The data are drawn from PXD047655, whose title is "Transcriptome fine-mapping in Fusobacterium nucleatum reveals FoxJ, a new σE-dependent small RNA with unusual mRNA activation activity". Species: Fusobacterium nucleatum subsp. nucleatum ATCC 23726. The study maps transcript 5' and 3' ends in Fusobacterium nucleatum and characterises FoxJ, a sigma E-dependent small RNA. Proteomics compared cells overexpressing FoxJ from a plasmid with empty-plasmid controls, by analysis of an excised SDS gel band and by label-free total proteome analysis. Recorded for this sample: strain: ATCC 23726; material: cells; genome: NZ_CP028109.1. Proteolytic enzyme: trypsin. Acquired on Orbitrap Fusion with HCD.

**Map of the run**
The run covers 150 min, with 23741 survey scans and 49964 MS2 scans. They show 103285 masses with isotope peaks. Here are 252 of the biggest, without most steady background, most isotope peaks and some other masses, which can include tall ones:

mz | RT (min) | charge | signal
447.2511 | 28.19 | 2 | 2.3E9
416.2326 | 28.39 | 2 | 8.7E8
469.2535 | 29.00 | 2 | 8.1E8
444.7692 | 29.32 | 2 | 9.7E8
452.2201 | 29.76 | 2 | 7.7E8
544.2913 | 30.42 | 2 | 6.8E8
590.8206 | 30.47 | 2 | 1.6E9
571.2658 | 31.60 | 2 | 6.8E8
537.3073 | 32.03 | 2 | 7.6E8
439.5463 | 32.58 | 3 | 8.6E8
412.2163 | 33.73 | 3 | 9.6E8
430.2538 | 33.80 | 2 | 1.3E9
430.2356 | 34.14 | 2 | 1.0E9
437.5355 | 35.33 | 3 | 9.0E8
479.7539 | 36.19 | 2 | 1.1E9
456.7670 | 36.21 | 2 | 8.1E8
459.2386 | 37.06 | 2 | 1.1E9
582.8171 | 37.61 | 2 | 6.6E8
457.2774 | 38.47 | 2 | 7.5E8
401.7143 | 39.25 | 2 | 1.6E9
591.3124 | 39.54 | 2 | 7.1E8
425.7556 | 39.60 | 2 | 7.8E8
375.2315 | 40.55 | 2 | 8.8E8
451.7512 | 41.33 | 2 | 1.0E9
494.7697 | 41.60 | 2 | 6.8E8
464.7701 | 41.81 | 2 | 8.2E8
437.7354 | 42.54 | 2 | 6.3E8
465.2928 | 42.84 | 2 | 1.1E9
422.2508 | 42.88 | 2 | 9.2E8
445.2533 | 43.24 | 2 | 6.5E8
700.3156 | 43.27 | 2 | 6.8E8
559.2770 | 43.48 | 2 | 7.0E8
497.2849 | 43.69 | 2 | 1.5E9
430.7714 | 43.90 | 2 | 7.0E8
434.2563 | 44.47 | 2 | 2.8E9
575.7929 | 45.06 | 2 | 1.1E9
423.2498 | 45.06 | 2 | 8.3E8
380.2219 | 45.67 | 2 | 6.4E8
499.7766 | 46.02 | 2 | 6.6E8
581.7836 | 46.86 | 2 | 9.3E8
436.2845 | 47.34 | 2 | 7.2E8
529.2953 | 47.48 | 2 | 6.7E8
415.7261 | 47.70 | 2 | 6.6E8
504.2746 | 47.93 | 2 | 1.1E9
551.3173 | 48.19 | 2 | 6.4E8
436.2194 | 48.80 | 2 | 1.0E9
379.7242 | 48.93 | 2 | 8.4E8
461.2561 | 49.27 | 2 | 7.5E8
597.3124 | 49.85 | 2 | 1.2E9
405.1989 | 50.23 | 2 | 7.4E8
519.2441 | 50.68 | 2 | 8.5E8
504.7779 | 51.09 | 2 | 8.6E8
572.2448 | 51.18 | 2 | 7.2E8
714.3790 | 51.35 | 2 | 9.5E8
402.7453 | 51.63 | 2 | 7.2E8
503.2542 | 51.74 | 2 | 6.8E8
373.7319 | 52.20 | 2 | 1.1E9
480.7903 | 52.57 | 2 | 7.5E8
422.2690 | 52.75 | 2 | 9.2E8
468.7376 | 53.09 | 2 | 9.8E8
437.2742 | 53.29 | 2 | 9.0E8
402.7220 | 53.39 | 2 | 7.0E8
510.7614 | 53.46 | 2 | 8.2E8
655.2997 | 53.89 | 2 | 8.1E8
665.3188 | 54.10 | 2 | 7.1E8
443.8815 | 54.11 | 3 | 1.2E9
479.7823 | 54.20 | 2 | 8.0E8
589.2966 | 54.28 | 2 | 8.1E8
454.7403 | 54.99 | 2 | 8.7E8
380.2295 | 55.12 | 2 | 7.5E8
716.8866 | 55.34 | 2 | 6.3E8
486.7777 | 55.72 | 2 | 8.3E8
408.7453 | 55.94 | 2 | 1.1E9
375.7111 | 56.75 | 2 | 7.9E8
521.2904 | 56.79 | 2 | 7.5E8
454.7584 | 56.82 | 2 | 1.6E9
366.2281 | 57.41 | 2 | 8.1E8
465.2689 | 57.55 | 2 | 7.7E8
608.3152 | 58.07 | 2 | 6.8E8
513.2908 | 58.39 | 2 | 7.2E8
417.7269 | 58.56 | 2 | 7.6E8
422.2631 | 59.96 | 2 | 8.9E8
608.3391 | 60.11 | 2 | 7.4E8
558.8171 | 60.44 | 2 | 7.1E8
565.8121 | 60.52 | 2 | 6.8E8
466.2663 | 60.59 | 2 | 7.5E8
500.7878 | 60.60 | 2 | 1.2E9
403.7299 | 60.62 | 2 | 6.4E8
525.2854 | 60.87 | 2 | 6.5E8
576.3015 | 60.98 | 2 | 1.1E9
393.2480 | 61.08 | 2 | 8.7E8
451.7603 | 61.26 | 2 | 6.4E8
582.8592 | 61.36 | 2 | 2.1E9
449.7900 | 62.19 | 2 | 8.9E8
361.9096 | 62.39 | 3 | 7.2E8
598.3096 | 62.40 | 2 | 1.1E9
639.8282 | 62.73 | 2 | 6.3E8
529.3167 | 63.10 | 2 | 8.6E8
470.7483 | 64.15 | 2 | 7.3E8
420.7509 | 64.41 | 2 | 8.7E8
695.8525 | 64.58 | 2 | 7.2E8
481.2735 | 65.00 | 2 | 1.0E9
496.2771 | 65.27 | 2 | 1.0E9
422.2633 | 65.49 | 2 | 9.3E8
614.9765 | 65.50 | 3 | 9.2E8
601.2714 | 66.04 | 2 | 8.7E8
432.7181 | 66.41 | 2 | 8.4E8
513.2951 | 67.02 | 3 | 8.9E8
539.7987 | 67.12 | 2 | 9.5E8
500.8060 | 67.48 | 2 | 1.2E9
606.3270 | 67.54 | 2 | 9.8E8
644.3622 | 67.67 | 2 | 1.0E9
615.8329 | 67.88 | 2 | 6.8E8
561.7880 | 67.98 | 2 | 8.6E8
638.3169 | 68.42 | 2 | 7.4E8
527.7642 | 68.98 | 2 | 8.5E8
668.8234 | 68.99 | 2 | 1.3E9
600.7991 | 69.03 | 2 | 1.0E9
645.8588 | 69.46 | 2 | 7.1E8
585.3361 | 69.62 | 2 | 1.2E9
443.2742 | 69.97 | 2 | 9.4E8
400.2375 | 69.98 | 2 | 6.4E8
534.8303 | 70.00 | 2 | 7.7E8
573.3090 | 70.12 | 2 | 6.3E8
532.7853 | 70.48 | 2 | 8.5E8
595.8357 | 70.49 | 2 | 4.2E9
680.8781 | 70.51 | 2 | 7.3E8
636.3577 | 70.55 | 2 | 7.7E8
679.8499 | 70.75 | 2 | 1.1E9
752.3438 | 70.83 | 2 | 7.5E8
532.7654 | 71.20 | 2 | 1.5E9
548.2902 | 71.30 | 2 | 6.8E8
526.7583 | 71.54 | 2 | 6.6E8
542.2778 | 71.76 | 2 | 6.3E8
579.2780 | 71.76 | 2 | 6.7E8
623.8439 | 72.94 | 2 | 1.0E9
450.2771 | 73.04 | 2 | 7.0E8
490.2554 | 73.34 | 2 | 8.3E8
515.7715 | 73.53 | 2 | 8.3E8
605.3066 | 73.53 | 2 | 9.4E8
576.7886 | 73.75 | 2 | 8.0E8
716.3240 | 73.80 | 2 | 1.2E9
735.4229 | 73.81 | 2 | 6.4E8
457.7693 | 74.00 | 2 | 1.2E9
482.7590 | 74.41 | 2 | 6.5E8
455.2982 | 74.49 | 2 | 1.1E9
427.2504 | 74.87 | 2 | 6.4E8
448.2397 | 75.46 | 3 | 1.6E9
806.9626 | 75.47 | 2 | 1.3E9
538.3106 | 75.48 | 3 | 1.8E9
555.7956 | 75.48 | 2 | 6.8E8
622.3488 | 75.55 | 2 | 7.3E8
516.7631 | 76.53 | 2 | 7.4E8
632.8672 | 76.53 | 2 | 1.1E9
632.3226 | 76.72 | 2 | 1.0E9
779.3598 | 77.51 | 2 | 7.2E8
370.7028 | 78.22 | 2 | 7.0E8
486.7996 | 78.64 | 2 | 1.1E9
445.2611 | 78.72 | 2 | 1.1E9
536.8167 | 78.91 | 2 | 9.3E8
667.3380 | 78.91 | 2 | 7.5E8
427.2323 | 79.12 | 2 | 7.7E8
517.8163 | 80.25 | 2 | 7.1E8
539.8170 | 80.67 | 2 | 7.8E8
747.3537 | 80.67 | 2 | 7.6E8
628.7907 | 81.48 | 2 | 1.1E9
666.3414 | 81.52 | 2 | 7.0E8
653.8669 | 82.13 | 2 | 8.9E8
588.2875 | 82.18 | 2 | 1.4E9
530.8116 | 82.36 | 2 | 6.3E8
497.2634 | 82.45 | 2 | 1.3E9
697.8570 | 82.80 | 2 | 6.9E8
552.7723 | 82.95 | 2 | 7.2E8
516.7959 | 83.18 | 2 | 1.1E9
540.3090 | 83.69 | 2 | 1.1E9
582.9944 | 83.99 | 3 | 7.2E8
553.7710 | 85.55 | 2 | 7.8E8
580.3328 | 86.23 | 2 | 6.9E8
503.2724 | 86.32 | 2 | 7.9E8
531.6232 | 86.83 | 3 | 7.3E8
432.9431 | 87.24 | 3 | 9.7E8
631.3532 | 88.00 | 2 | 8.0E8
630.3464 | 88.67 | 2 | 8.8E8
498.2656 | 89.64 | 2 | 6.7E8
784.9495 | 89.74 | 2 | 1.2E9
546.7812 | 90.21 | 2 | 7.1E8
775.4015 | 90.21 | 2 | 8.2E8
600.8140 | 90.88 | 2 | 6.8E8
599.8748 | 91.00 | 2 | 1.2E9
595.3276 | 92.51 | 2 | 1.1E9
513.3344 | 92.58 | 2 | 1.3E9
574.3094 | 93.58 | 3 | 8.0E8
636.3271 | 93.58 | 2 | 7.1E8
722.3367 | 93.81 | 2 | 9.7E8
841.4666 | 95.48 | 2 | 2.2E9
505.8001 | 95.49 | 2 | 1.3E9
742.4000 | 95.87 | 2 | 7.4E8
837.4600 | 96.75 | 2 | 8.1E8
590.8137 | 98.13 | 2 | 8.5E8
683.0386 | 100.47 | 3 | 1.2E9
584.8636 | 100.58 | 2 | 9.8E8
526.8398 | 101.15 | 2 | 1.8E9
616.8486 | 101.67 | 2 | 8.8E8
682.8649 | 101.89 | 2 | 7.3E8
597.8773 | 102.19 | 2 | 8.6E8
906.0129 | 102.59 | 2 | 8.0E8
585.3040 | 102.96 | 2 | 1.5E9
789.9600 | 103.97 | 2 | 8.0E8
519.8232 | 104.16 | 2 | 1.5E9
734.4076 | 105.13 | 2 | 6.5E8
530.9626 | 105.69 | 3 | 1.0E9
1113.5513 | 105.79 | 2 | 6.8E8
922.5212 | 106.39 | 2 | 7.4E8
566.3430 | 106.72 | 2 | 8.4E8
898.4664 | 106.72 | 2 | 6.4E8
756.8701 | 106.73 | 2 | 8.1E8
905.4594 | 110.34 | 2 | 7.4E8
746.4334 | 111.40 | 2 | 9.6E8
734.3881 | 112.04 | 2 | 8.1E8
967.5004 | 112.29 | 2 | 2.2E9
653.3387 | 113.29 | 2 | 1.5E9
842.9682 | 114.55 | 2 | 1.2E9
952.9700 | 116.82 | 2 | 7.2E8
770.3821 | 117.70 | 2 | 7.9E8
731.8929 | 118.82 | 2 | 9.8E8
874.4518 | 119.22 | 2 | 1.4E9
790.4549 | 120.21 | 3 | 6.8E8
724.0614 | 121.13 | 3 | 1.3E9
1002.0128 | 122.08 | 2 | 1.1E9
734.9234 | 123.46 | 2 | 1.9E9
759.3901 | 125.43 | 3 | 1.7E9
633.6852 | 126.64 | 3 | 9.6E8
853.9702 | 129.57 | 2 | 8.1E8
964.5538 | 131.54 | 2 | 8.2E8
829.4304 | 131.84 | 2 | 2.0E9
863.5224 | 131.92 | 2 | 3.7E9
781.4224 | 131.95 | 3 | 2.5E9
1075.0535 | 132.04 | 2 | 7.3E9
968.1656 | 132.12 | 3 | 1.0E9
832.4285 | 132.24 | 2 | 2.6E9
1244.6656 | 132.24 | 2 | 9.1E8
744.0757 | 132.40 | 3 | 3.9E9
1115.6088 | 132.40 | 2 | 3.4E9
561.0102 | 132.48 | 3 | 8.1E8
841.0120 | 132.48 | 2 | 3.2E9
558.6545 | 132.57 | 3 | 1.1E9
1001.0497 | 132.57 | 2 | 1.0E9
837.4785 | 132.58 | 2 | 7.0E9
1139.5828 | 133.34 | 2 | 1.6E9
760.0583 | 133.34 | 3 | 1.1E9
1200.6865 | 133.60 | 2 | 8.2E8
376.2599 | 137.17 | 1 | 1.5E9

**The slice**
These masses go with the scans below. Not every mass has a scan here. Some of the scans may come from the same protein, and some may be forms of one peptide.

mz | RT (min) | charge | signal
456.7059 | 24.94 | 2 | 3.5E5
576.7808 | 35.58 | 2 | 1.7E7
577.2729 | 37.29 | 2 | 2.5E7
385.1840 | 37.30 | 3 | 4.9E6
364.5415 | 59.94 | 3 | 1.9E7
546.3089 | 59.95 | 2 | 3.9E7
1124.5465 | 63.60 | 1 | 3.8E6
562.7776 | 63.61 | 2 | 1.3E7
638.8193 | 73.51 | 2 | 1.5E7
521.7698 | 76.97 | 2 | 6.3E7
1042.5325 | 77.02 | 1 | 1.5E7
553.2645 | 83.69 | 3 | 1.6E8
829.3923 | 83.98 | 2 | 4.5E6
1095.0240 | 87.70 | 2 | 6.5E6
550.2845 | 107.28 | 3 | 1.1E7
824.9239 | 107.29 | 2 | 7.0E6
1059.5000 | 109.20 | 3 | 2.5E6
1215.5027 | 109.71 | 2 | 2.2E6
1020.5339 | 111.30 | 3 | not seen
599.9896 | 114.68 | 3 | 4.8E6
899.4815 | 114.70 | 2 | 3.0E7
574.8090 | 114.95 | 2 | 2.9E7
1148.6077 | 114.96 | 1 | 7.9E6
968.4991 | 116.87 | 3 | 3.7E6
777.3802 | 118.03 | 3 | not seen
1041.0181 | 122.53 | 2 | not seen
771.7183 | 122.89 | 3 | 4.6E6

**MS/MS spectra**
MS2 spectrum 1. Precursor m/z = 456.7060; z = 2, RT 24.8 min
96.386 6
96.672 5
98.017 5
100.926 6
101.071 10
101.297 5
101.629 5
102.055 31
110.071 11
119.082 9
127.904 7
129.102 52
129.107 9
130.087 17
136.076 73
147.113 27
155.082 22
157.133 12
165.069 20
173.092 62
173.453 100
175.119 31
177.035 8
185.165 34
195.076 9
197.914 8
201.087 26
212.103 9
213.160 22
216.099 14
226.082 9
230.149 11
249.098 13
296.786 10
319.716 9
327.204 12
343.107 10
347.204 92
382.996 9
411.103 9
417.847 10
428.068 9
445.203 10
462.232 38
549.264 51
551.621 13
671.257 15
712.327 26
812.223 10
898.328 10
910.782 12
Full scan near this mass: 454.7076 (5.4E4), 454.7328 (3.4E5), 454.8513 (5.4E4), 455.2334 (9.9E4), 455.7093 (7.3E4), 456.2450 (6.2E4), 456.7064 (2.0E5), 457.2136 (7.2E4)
Peptide: AEYSN[Deamidated]TAR, probability 99%
Fragment matches:
- 175.119: y1
- 347.204: y3
- 462.232: y4
- 549.264: y5
- 712.327: y6
- 201.087: b2
- 445.203: y4-NH3
- 173.092: a2
- 102.055: imm(E)
- 136.076: imm(Y)

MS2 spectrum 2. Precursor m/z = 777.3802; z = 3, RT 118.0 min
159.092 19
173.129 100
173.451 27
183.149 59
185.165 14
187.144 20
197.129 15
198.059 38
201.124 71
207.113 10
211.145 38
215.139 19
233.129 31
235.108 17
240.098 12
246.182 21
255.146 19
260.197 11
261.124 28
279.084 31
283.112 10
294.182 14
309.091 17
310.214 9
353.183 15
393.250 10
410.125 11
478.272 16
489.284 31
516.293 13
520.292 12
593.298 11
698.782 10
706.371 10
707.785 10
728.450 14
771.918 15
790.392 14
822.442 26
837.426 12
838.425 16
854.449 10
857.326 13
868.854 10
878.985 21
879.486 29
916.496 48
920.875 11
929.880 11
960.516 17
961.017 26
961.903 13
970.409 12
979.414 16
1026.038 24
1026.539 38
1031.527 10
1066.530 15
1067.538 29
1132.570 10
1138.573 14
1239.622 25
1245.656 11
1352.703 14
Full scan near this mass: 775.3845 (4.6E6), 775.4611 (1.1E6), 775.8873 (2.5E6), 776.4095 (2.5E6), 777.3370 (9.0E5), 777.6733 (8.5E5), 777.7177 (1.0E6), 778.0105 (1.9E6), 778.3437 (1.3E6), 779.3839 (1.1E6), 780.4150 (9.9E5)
Peptide: MM[Oxidation]MYLTGMQNIRDVIPFPR as its M+1 isotope, probability 50%; or M[Oxidation]MMYLTGMQNIRDVIPFPR as its M+1 isotope, probability 40%
Fragment matches for the first candidate:
- 516.293: y4
- 728.450: y6
- 771.918: y13++
- 822.442: y14++
- 878.985: y15++
- 960.516: y16++
- 1026.038: y17++
- 279.084: b2
- 410.125: b3
- 255.146: y2-NH3
- 879.486: y15++ 13C
- 961.017: y16++ 13C
- 1026.539: y17++ 13C

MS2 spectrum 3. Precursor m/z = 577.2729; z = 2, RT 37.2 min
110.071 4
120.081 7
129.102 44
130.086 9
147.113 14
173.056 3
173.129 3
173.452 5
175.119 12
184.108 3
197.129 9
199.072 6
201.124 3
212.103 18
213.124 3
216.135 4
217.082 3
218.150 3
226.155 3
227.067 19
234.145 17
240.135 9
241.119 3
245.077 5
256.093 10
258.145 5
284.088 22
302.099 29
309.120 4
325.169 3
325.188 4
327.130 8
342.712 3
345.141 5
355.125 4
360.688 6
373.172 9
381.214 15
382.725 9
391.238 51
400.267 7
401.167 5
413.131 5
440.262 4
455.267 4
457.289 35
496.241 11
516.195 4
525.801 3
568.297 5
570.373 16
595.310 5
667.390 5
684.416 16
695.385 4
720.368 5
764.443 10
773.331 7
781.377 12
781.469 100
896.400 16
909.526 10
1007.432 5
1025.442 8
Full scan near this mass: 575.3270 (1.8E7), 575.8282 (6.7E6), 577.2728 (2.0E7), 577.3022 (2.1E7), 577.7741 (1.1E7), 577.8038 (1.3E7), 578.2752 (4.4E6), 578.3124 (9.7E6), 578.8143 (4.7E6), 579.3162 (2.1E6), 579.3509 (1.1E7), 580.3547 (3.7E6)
Peptide: KEN[Deamidated]GEVDFSK, probability 99%
Fragment matches:
- 147.113: y1
- 234.145: y2
- 381.214: y3
- 496.241: y4
- 595.310: y5
- 781.377: y7
- 896.400: y8
- 1025.442: y9
- 258.145: b2
- 373.172: b3
- 773.331: b7
- 1007.432: b9
- 129.102: y1-H2O
- 130.086: y1-NH3
- 216.135: y2-H2O
- 240.135: b2-H2O
- 241.119: b2-NH3
- 284.088: EN[Deamidated]G-H2O internal
- 302.099: EN[Deamidated]G internal
- 401.167: N[Deamidated]GEV internal
- 120.081: imm(F)

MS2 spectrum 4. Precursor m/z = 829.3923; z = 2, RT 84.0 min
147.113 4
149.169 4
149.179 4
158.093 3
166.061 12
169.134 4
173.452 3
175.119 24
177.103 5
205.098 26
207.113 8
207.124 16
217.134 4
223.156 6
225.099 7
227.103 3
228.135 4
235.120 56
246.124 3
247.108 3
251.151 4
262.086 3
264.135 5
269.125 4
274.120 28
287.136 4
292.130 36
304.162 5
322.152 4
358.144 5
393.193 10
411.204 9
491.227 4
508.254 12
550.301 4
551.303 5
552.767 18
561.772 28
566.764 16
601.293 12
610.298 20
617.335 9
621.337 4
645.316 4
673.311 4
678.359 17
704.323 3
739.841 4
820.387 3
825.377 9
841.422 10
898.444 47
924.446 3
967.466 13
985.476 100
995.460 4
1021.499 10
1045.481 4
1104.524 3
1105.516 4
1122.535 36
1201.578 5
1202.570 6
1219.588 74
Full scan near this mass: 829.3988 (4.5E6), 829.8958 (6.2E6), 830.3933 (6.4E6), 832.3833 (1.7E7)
Peptide: FGSFPHSGYGLGFER, probability 99%
Fragment matches:
- 175.119: y1
- 304.162: y2
- 508.254: y4
- 621.337: y5
- 678.359: y6
- 841.422: y7
- 898.444: y8
- 985.476: y9
- 1122.535: y10
- 561.772: y10++
- 1219.588: y11
- 610.298: y11++
- 205.098: b2
- 292.130: b3
- 673.311: b6
- 158.093: y1-NH3
- 287.136: y2-NH3
- 491.227: y4-NH3
- 967.466: y9-H2O
- 1104.524: y10-H2O
- 1105.516: y10-NH3
- 552.767: y10-H2O++
- 1201.578: y11-H2O
- 1202.570: y11-NH3
- 601.293: y11-H2O++
- 274.120: b3-H2O
- 566.764: b11-H2O++
- 177.103: a2
- 264.135: a3
- 645.316: a6
- 820.387: precursor-H2O++
- 207.124: PH-CO internal
- 225.099: HS internal
- 228.135: GLG internal
- 235.120: PH internal
- 322.152: PHS internal

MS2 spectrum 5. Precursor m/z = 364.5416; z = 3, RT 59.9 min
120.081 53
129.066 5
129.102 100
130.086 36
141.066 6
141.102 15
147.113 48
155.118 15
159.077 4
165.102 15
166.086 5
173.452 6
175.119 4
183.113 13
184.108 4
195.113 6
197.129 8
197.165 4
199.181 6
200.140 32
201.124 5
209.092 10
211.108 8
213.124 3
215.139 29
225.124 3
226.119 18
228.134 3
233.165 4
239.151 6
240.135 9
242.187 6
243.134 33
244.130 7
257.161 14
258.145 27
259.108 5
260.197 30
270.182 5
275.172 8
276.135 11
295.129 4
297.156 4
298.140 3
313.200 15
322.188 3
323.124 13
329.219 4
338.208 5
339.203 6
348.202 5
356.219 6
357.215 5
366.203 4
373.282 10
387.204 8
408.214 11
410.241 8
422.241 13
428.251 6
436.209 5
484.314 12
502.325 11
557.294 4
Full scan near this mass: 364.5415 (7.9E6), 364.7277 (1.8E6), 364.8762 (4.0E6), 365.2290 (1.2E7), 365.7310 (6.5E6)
Peptide: ADKIEIFQK, probability 98%
Fragment matches:
- 147.113: y1
- 275.172: y2
- 422.241: y3
- 428.251: b4
- 557.294: b5
- 129.102: y1-H2O
- 130.086: y1-NH3
- 257.161: y2-H2O
- 258.145: y2-NH3
- 297.156: b3-H2O
- 298.140: b3-NH3
- 410.241: b4-H2O
- 159.077: a2
- 338.208: IEI-H2O internal
- 356.219: IEI internal
- 357.215: DKI internal
- 484.314: KIEI internal
- 120.081: imm(F)

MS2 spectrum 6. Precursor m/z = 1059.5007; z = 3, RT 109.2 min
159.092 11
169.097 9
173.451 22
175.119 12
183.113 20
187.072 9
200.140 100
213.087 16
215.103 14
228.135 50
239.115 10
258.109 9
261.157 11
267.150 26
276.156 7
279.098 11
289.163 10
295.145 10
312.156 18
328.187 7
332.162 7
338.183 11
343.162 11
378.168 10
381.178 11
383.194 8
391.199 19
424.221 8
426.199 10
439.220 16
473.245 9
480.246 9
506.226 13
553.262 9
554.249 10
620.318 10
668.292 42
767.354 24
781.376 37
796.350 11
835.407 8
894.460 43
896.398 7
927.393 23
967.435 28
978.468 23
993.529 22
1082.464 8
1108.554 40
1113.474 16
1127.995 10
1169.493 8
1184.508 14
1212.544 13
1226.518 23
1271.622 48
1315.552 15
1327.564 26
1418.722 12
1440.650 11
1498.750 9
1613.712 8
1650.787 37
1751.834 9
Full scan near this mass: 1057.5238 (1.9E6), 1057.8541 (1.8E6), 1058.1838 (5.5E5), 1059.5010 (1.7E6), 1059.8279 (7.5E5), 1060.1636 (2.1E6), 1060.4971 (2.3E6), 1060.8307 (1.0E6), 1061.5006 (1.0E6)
Peptide: FFQENNFVYVHTPIITGSDAEGAGEMFR, probability 90%
Fragment matches:
- 175.119: y1
- 767.354: y7
- 896.398: y8
- 967.435: y9
- 1082.464: y10
- 1169.493: y11
- 1226.518: y12
- 1327.564: y13
- 1440.650: y14
- 1650.787: y16
- 1751.834: y17
- 295.145: b2
- 267.150: a2
- 258.109: AEG internal
- 338.183: VHT internal

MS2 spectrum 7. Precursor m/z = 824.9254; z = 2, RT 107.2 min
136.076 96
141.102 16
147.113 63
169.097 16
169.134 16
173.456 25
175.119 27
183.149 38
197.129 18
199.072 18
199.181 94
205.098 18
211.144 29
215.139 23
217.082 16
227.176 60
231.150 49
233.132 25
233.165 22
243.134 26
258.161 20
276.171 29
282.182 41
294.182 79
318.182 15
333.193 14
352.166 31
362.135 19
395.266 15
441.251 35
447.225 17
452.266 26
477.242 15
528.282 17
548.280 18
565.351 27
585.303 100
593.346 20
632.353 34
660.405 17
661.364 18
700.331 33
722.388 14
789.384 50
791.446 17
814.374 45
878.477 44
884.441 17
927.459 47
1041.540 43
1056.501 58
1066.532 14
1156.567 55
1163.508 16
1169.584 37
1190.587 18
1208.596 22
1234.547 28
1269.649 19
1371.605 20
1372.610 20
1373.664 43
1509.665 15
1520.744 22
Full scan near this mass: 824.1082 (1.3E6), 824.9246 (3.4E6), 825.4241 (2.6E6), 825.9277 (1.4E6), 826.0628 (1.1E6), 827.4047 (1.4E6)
Peptide: KFGFIELNDGSFFK, probability 99%
Fragment matches:
- 147.113: y1
- 294.182: y2
- 441.251: y3
- 528.282: y4
- 585.303: y5
- 700.331: y6
- 814.374: y7
- 927.459: y8
- 1056.501: y9
- 1169.584: y10
- 1373.664: y12
- 1520.744: y13
- 276.171: b2
- 333.193: b3
- 593.346: b5
- 722.388: b6
- 1208.596: b11
- 258.161: b2-H2O
- 1190.587: b11-H2O
- 565.351: a5
- 318.182: GFI internal
- 352.166: FGF internal
- 447.225: GFIE internal

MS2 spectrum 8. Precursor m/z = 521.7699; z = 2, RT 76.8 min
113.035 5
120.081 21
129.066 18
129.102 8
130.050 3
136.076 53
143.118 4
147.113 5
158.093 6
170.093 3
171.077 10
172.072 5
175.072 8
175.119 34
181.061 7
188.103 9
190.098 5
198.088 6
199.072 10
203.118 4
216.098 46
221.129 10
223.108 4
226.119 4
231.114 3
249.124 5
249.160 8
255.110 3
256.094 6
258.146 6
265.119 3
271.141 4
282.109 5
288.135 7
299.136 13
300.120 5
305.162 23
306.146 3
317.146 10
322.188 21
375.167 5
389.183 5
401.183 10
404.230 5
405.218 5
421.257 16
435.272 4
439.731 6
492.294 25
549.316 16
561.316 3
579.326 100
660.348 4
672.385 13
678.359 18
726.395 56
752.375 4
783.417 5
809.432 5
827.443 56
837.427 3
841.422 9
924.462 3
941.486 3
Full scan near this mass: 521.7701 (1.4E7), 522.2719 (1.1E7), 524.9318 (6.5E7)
Peptide: TNTFSAVFR, probability 99%
Fragment matches:
- 175.119: y1
- 322.188: y2
- 421.257: y3
- 492.294: y4
- 579.326: y5
- 726.395: y6
- 827.443: y7
- 941.486: y8
- 216.098: b2
- 317.146: b3
- 158.093: y1-NH3
- 305.162: y2-NH3
- 404.230: y3-NH3
- 561.316: y5-H2O
- 809.432: y7-H2O
- 405.218: y7-H2O++
- 924.462: y8-NH3
- 198.088: b2-H2O
- 199.072: b2-NH3
- 299.136: b3-H2O
- 300.120: b3-NH3
- 188.103: a2
- 221.129: TF-CO internal
- 231.114: TF-H2O internal
- 249.124: TF internal
- 258.146: SAV internal
- 288.135: FSA-H2O internal
- 306.146: FSA internal
- 120.081: imm(F)

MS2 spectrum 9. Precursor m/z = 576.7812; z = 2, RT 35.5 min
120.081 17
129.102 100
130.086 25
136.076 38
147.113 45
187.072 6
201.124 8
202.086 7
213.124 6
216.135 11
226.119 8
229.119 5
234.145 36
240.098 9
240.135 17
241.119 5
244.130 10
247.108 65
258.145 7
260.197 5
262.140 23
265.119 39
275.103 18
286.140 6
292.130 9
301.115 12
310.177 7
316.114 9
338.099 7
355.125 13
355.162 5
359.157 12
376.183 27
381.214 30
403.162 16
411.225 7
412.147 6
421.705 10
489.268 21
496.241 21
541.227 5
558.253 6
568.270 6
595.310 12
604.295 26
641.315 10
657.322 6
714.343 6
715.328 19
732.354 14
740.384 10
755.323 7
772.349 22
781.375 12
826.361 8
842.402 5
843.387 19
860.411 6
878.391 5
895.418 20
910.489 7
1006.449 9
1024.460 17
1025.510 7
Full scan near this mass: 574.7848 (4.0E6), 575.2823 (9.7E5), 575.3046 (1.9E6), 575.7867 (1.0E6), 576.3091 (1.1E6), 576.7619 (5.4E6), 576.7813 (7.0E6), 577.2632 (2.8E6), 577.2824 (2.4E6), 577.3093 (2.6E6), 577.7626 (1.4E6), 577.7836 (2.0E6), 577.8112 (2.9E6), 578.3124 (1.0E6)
Compared with scan 3, the neutral mass is about 0.98 Da lighter. The peaks in common include that scan's b2, y1, y2, y3, y4, y5 and y7. Moved by the same mass: scan 3's b7 to 772.349, b9 to 1006.449, y8 to 895.418, y9 to 1024.460.
Peptide: KENGEVDFSK, probability 99%
Fragment matches:
- 147.113: y1
- 234.145: y2
- 381.214: y3
- 496.241: y4
- 595.310: y5
- 781.375: y7
- 895.418: y8
- 1024.460: y9
- 258.145: b2
- 558.253: b5
- 657.322: b6
- 772.349: b7
- 1006.449: b9
- 129.102: y1-H2O
- 130.086: y1-NH3
- 216.135: y2-H2O
- 878.391: y8-NH3
- 240.135: b2-H2O
- 241.119: b2-NH3
- 355.162: b3-NH3
- 541.227: b5-NH3
- 755.323: b7-NH3
- 568.270: precursor-NH3++
- 286.140: GEV internal
- 301.115: ENG internal
- 120.081: imm(F)
Probably mixed in: KDAVVTETYK [z=2] - b2 244.130, y2 310.177, y3 411.225, y5 641.315, y6 740.384, y8 910.489

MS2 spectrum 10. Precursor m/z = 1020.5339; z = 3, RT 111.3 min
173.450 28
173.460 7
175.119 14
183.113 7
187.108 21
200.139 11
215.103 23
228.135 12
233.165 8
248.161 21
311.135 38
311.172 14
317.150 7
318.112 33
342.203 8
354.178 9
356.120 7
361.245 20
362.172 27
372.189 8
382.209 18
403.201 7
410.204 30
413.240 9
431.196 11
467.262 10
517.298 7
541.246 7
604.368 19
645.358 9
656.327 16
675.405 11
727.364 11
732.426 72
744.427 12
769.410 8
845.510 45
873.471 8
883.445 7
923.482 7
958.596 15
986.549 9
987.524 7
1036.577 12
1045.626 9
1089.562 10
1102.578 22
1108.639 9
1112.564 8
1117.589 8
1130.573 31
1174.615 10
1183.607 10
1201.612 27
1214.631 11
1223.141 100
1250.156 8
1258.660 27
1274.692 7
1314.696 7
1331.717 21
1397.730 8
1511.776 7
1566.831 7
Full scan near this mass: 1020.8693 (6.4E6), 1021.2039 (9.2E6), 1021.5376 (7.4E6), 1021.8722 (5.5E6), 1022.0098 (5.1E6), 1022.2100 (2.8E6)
Peptide: AMDLLAPGIGEIIGGSQREDNYELLTKR, probability 90%
Fragment matches:
- 175.119: y1
- 1036.577: y8
- 883.445: y15++
- 1089.562: y19++
- 1174.615: y21++
- 1223.141: y22++
- 1258.660: y23++
- 318.112: b3
- 431.196: b4
- 987.524: y17-H2O++
- 1214.631: y22-NH3++
- 1250.156: y23-NH3++
- 403.201: a4
- 228.135: GIG internal
- 342.203: DLL internal
- 413.240: DLLA internal

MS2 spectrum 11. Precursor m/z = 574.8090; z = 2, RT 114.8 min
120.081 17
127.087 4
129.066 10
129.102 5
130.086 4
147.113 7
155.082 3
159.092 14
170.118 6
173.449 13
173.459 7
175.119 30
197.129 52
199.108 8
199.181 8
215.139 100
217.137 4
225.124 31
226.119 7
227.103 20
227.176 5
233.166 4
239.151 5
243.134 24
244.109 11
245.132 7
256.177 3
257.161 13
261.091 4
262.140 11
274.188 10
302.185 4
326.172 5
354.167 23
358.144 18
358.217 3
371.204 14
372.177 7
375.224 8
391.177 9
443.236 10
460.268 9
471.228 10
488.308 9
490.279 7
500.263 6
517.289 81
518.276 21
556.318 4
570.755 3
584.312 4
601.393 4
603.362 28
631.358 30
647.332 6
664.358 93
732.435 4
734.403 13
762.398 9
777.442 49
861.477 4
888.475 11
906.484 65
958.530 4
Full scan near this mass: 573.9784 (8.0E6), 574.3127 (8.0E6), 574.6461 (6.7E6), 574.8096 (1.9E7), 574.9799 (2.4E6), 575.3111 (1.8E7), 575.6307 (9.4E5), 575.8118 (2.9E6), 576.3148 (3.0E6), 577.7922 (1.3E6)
Peptide: EIELFGWVR, probability 99%
Fragment matches:
- 175.119: y1
- 274.188: y2
- 460.268: y3
- 517.289: y4
- 664.358: y5
- 777.442: y6
- 906.484: y7
- 243.134: b2
- 372.177: b3
- 257.161: y2-NH3
- 443.236: y3-NH3
- 500.263: y4-NH3
- 647.332: y5-NH3
- 888.475: y7-H2O
- 225.124: b2-H2O
- 354.167: b3-H2O
- 215.139: a2
- 244.109: GW internal
- 391.177: FGW internal
- 120.081: imm(F)
- 159.092: imm(W)
Probably mixed in: VRDFIMPEMILLDK [z=3] - y1 147.113, b2 256.177, y2 262.140, b3 371.204, y3 375.224, y4 488.308, b4 518.276, y5 601.393, b5 631.358, y6 732.435, b6 762.398, y7 861.477, y8 958.530

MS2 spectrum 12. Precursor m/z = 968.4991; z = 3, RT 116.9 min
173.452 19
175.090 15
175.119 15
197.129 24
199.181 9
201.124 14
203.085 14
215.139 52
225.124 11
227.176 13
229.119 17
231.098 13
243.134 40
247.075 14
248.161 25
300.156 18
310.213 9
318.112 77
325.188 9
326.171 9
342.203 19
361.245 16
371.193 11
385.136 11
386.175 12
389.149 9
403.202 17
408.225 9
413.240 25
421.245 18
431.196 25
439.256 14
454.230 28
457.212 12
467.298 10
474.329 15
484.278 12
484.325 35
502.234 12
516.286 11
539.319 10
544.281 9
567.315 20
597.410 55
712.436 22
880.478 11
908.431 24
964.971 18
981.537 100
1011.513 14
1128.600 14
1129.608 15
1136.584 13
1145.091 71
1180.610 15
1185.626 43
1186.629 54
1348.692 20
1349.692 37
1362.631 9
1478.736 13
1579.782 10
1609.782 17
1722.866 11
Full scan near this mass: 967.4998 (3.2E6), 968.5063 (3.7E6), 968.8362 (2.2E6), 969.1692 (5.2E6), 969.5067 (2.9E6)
Compared with scan 10, this peptide measures about 156.10 Da lighter. Shared peaks include that scan's b3 and b4. Shifted by that mass, divided by the ion's charge: that scan's y8 to 880.478 (y7 here), y19++ to 1011.513 (y18++ here), y22++ to 1145.091 (y21++ here), y23++ to 1180.610 (y22++ here).
Peptide: AMDLLAPGIGEIIGGSQREDNYELLTK, probability 90%
Fragment matches:
- 248.161: y2
- 361.245: y3
- 474.329: y4
- 880.478: y7
- 1609.782: y14
- 1722.866: y15
- 1011.513: y18++
- 1145.091: y21++
- 1180.610: y22++
- 203.085: b2
- 318.112: b3
- 431.196: b4
- 544.281: b5
- 1136.584: y21-NH3++
- 175.090: a2
- 403.202: a4
- 516.286: a5
- 300.156: IGE internal
- 325.188: PGIG internal
- 342.203: DLL internal
- 413.240: DLLA internal
- 454.230: PGIGE internal
- 567.315: PGIGEI internal

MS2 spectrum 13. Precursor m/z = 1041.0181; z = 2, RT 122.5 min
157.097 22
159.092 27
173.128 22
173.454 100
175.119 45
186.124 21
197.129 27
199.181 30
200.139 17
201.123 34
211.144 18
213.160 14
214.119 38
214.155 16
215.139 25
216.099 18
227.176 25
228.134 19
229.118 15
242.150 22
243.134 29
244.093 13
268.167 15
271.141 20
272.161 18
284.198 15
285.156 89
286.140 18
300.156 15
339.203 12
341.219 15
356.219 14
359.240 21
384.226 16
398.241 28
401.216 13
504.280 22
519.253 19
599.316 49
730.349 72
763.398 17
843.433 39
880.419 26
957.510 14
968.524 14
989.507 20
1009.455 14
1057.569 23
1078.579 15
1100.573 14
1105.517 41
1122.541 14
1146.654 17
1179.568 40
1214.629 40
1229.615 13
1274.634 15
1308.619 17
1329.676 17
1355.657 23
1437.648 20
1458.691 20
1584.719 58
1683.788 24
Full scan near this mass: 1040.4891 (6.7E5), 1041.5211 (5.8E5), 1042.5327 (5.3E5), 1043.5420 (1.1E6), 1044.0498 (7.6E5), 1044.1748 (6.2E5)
Peptide: GVQIVFEEGLENFDEISR, probability 99%
Fragment matches:
- 175.119: y1
- 504.280: y4
- 880.419: y7
- 1009.455: y8
- 1122.541: y9
- 1179.568: y10
- 1308.619: y11
- 1437.648: y12
- 1584.719: y13
- 1683.788: y14
- 157.097: b2
- 285.156: b3
- 398.241: b4
- 1105.517: y9-NH3
- 300.156: EGL internal
- 341.219: VQI internal

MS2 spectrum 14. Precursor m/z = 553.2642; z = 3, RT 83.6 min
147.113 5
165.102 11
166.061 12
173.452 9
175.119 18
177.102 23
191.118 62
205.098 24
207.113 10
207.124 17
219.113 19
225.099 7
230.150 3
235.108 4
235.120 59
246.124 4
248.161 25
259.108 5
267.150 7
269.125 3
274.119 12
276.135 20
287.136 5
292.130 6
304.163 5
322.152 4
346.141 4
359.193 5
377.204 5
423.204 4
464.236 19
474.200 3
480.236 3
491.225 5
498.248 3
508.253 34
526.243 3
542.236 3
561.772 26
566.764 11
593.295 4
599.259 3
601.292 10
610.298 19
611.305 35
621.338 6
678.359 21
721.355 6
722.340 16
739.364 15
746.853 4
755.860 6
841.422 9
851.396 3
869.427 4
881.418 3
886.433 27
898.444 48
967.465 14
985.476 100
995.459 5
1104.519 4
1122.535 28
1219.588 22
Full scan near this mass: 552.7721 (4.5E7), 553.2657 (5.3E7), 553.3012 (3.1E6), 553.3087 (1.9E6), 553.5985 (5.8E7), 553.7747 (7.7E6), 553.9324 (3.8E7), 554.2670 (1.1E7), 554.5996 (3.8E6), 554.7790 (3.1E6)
Same neutral mass as scan 4, in a different charge state and at about the same time. Shared peaks include that scan's y6, y7, y8, y9, y10, y10++, y11 and y11++.
Peptide: FGSFPHSGYGLGFER, probability 99%
Fragment matches:
- 175.119: y1
- 304.163: y2
- 508.253: y4
- 621.338: y5
- 678.359: y6
- 841.422: y7
- 898.444: y8
- 985.476: y9
- 1122.535: y10
- 561.772: y10++
- 1219.588: y11
- 610.298: y11++
- 755.860: y14++
- 205.098: b2
- 292.130: b3
- 287.136: y2-NH3
- 491.225: y4-NH3
- 881.418: y8-NH3
- 967.465: y9-H2O
- 1104.519: y10-H2O
- 601.292: y11-H2O++
- 746.853: y14-H2O++
- 274.119: b3-H2O
- 566.764: b11-H2O++
- 177.102: a2
- 207.113: SF-CO internal
- 207.124: PH-CO internal
- 225.099: HS internal
- 235.108: SF internal
- 235.120: PH internal
- 322.152: PHS internal
- 542.236: PHSGY internal
- 599.259: PHSGYG internal
Probably mixed in: AFFQFSETK [z=2] - y1 147.113, b2 219.113, y2 248.161, y3 377.204, y4 464.236, y5 611.305, y6 739.364, y7 886.433

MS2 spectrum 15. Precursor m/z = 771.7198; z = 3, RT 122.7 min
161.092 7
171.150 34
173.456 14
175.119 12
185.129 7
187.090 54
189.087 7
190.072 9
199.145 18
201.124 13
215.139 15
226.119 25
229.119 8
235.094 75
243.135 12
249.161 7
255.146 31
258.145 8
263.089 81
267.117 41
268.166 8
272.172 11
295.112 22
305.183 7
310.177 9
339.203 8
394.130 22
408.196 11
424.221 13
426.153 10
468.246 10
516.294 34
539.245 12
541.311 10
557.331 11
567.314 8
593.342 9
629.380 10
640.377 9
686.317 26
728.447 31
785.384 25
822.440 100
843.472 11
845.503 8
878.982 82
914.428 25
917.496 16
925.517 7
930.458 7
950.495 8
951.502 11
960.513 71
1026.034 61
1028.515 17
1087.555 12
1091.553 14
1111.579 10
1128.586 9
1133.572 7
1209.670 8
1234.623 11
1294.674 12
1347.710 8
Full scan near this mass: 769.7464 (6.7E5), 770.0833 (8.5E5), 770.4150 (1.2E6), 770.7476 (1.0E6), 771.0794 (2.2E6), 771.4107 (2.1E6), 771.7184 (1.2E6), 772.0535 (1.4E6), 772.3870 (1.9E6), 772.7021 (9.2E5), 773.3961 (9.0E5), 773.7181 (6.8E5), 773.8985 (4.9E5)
Peptide: MMMYLTGMQNIRDVIPFPR, probability 99%
Fragment matches:
- 175.119: y1
- 272.172: y2
- 516.294: y4
- 629.380: y5
- 728.447: y6
- 843.472: y7
- 822.440: y14++
- 878.982: y15++
- 960.513: y16++
- 1026.034: y17++
- 1091.553: y18++
- 263.089: b2
- 394.130: b3
- 255.146: y2-NH3
- 1209.670: y10-NH3
- 951.502: y16-H2O++
- 235.094: a2
- 215.139: LT internal
- 267.117: MY-CO internal
- 295.112: MY internal
- 408.196: MYL internal
- 426.153: MMY internal

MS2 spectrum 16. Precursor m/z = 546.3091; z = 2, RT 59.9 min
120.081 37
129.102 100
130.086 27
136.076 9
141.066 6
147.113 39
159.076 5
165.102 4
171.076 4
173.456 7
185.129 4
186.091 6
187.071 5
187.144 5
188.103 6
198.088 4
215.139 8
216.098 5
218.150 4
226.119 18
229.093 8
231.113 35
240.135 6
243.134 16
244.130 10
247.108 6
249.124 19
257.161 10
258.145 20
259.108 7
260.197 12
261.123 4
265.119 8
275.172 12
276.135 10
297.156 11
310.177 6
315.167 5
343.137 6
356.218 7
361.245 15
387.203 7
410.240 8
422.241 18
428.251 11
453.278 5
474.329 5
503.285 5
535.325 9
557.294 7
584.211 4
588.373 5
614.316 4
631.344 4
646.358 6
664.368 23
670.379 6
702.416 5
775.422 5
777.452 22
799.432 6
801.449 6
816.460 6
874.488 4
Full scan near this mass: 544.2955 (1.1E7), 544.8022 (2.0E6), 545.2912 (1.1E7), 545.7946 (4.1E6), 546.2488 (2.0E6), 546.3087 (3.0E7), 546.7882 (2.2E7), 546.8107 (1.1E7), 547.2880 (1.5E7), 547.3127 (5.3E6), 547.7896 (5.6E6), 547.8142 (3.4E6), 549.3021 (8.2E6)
Same neutral mass as scan 5, at another charge and at about the same time. The peaks in common include scan 5's b4, b5, y1, y2 and y3.
Peptide: ADKIEIFQK, probability 99%
Fragment matches:
- 147.113: y1
- 275.172: y2
- 422.241: y3
- 535.325: y4
- 664.368: y5
- 777.452: y6
- 453.278: y7++
- 187.071: b2
- 315.167: b3
- 428.251: b4
- 557.294: b5
- 670.379: b6
- 129.102: y1-H2O
- 130.086: y1-NH3
- 257.161: y2-H2O
- 258.145: y2-NH3
- 646.358: y5-H2O
- 297.156: b3-H2O
- 410.240: b4-H2O
- 799.432: b7-H2O
- 159.076: a2
- 356.218: IEI internal
- 503.285: IEIF internal
- 120.081: imm(F)
Probably mixed in: EFNNNITIK [z=2] - y2 260.197, y3 361.245, y4 474.329, y5 588.373, y6 702.416, y7 816.460

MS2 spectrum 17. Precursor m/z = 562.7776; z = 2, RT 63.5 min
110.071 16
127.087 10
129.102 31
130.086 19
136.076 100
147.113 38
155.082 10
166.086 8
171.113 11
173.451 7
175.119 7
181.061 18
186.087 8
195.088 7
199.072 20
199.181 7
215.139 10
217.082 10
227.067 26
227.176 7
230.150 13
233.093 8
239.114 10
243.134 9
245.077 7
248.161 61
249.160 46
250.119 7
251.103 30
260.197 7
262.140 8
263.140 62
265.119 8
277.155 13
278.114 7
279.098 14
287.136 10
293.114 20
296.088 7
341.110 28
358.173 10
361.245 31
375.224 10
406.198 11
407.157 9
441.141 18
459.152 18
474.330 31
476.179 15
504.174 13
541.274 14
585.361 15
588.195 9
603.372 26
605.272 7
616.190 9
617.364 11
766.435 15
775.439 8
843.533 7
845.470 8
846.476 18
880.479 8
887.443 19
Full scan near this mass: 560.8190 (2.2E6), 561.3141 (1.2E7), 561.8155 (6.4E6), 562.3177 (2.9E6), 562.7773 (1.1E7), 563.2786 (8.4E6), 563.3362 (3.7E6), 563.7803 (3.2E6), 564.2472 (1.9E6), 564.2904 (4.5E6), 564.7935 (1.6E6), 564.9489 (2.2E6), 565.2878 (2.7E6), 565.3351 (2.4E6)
Against scan 12, the neutral mass is about 1778.93 Da lighter. Shared peaks include scan 12's y2, y3, y4 and y7.
Peptide: EDNYELLTK, probability 99%
Fragment matches:
- 147.113: y1
- 248.161: y2
- 361.245: y3
- 474.330: y4
- 603.372: y5
- 766.435: y6
- 880.479: y7
- 245.077: b2
- 129.102: y1-H2O
- 130.086: y1-NH3
- 230.150: y2-H2O
- 585.361: y5-H2O
- 227.067: b2-H2O
- 341.110: b3-H2O
- 504.174: b4-H2O
- 217.082: a2
- 199.181: LL-CO internal
- 215.139: LT internal
- 227.176: LL internal
- 243.134: EL internal
- 250.119: NY-CO internal
- 265.119: YE-CO internal
- 278.114: NY internal
- 293.114: YE internal
- 406.198: YEL internal
- 407.157: NYE internal
- 136.076: imm(Y)

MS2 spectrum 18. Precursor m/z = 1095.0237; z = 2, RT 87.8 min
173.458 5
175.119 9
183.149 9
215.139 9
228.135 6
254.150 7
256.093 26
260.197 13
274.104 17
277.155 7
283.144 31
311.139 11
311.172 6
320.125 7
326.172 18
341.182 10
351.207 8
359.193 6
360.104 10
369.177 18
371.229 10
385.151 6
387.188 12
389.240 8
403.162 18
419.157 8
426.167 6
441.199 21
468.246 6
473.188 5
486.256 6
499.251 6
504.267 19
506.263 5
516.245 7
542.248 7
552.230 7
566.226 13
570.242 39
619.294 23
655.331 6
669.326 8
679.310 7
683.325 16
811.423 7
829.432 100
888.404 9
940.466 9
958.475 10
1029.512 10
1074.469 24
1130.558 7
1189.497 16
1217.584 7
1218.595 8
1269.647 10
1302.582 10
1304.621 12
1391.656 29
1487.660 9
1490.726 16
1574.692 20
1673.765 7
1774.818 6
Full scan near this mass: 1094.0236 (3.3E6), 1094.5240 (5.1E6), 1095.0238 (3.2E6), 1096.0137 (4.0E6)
Peptide: STNLTVSGQLNGETYC[Carbamidomethyl]AAFR, probability 60%
Fragment matches:
- 175.119: y1
- 888.404: y7
- 1074.469: y9
- 499.251: b5-H2O

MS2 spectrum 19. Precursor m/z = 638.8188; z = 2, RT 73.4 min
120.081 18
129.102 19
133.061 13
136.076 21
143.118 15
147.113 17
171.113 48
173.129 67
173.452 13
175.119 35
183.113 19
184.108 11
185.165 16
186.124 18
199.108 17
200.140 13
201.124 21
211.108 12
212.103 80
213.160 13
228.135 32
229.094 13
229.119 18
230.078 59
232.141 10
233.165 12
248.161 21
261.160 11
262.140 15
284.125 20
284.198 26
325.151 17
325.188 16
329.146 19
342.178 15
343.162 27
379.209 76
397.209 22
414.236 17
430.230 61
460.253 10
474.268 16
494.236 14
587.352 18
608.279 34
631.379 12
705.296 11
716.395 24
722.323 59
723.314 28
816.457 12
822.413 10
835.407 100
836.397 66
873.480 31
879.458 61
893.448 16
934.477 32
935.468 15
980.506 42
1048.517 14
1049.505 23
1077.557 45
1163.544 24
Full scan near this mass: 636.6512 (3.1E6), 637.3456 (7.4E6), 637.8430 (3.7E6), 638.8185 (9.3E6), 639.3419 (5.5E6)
Peptide: LNN[Deamidated]VLNNDFGR, probability 60%; or LN[Deamidated]NVLNNDFGR, probability 35%
Fragment matches for the first candidate:
- 175.119: y1
- 232.141: y2
- 379.209: y3
- 494.236: y4
- 608.279: y5
- 722.323: y6
- 835.407: y7
- 934.477: y8
- 1049.505: y9
- 1163.544: y10
- 228.135: b2
- 343.162: b3
- 705.296: y6-NH3
- 211.108: b2-NH3
- 325.151: b3-H2O
- 200.140: a2
- 329.146: NN[Deamidated]V internal
- 342.178: LNN internal
- 120.081: imm(F)

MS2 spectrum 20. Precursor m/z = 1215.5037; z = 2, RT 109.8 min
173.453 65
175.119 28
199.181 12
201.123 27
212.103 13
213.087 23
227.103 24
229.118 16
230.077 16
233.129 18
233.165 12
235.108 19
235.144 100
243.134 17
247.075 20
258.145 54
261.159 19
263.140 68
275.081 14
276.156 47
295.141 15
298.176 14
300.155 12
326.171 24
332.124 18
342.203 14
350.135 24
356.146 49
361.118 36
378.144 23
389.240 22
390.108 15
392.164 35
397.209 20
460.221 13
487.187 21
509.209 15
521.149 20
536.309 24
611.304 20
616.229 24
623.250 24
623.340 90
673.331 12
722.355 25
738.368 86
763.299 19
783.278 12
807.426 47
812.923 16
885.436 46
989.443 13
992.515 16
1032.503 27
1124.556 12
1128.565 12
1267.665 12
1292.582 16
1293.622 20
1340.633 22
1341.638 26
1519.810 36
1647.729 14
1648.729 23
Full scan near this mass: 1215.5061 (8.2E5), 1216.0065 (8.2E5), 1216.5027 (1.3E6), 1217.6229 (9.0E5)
Peptide: YVMDNC[Carbamidomethyl]PEEMEFFN[Deamidated]SFIEK, probability 99%
Fragment matches:
- 276.156: y2
- 389.240: y3
- 536.309: y4
- 623.340: y5
- 738.368: y6
- 885.436: y7
- 1032.503: y8
- 1292.582: y10
- 1647.729: y13
- 263.140: b2
- 509.209: b4
- 623.250: b5
- 783.278: b6
- 258.145: y2-H2O
- 235.144: a2
- 332.124: FN[Deamidated]S-H2O internal
- 350.135: FN[Deamidated]S internal
- 356.146: PEE internal
- 361.118: MDN internal
- 390.108: DNC[Carbamidomethyl] internal
- 487.187: PEEM internal
- 521.149: MDNC[Carbamidomethyl] internal
- 616.229: PEEME internal
- 763.299: PEEMEF internal
- 1648.729: y13 13C

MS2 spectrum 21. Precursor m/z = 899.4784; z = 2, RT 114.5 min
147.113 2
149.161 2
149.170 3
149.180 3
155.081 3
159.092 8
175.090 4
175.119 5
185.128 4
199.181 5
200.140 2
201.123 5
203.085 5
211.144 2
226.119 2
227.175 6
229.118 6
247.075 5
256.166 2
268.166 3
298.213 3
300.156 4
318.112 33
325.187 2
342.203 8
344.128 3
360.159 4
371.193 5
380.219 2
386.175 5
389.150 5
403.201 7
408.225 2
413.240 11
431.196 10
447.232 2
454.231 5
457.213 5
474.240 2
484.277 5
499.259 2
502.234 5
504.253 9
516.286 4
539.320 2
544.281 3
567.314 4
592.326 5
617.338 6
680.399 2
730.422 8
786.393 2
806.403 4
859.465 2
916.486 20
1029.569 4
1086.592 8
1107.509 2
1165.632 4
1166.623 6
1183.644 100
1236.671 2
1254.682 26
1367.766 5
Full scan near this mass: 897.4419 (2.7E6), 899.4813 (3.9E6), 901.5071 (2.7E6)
Compared with scan 12, the neutral mass is about 1105.53 Da lighter. Shared peaks include scan 12's b2, b3, b4 and b5. Shifted by that mass, divided by the ion's charge: scan 12's y14 to 504.253 (y5 here), y15 to 617.338 (y6 here), y21++ to 592.326 (y12++ here).
Peptide: AMDLLAPGIGEIIGGSQR, probability 99%
Fragment matches:
- 175.119: y1
- 447.232: y4
- 504.253: y5
- 617.338: y6
- 730.422: y7
- 859.465: y8
- 916.486: y9
- 1029.569: y10
- 1086.592: y11
- 1183.644: y12
- 592.326: y12++
- 1254.682: y13
- 1367.766: y14
- 203.085: b2
- 318.112: b3
- 431.196: b4
- 544.281: b5
- 1165.632: y12-H2O
- 1166.623: y12-NH3
- 1236.671: y13-H2O
- 175.090: a2
- 403.201: a4
- 516.286: a5
- 155.081: PG internal
- 185.128: LA internal
- 199.181: LL-CO internal
- 201.123: DL-CO internal
- 226.119: APG internal
- 227.175: LL internal
- 229.118: DL internal
- 247.075: MD internal
- 268.166: PGI internal
- 298.213: LLA internal
- 300.156: IGE internal
- 325.187: PGIG internal
- 342.203: DLL internal
- 360.159: MDL internal
- 413.240: DLLA internal
- 454.231: PGIGE internal
- 567.314: PGIGEI internal

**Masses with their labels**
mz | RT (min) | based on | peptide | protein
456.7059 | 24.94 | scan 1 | AEYSN[Deamidated]TAR | asnS
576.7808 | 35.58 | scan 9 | KENGEVDFSK | asnS
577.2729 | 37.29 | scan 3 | KEN[Deamidated]GEVDFSK | asnS
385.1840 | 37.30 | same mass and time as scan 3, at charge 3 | KEN[Deamidated]GEVDFSK | asnS
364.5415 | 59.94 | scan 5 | ADKIEIFQK | a variant or close relative of asnS
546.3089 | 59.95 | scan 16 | ADKIEIFQK | a variant or close relative of asnS
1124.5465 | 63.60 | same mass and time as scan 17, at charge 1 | EDNYELLTK | asnS
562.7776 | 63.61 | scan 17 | EDNYELLTK | asnS
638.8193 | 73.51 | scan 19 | LNN[Deamidated]VLNNDFGR (site uncertain) | asnS
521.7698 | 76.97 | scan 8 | TNTFSAVFR | asnS
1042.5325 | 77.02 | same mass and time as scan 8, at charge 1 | TNTFSAVFR | asnS
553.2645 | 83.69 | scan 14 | FGSFPHSGYGLGFER | asnS
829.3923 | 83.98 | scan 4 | FGSFPHSGYGLGFER | asnS
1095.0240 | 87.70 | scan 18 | STNLTVSGQLNGETYC[Carbamidomethyl]AAFR (uncertain) | a variant or close relative of asnS, if the peptide is right
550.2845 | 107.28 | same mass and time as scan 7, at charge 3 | KFGFIELNDGSFFK | asnS
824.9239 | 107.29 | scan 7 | KFGFIELNDGSFFK | asnS
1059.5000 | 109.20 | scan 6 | FFQENNFVYVHTPIITGSDAEGAGEMFR | a variant or close relative of asnS
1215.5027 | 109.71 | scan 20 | YVMDNC[Carbamidomethyl]PEEMEFFN[Deamidated]SFIEK | asnS
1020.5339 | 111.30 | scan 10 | AMDLLAPGIGEIIGGSQREDNYELLTKR | asnS
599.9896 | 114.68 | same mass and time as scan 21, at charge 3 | AMDLLAPGIGEIIGGSQR | asnS
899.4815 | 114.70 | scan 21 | AMDLLAPGIGEIIGGSQR | asnS
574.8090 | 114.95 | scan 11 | EIELFGWVR | asnS
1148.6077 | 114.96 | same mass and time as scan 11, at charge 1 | EIELFGWVR | asnS
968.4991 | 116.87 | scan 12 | AMDLLAPGIGEIIGGSQREDNYELLTK | asnS
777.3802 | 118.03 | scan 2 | MM[Oxidation]MYLTGMQNIRDVIPFPR as its M+1 isotope (site uncertain) | asnS
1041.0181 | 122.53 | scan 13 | GVQIVFEEGLENFDEISR | a variant or close relative of asnS
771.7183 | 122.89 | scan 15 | MMMYLTGMQNIRDVIPFPR | asnS

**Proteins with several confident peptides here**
- Scans 1, 2, 3, 4, 5, 6, 7, 8, 9, 10, 11, 12, 13, 14, 15, 16, 17, 19, 20 and 21: 16 peptides of Asparagine--tRNA ligase (asnS, Q8RH70) or of its close relatives. Scan 18 may belong here too.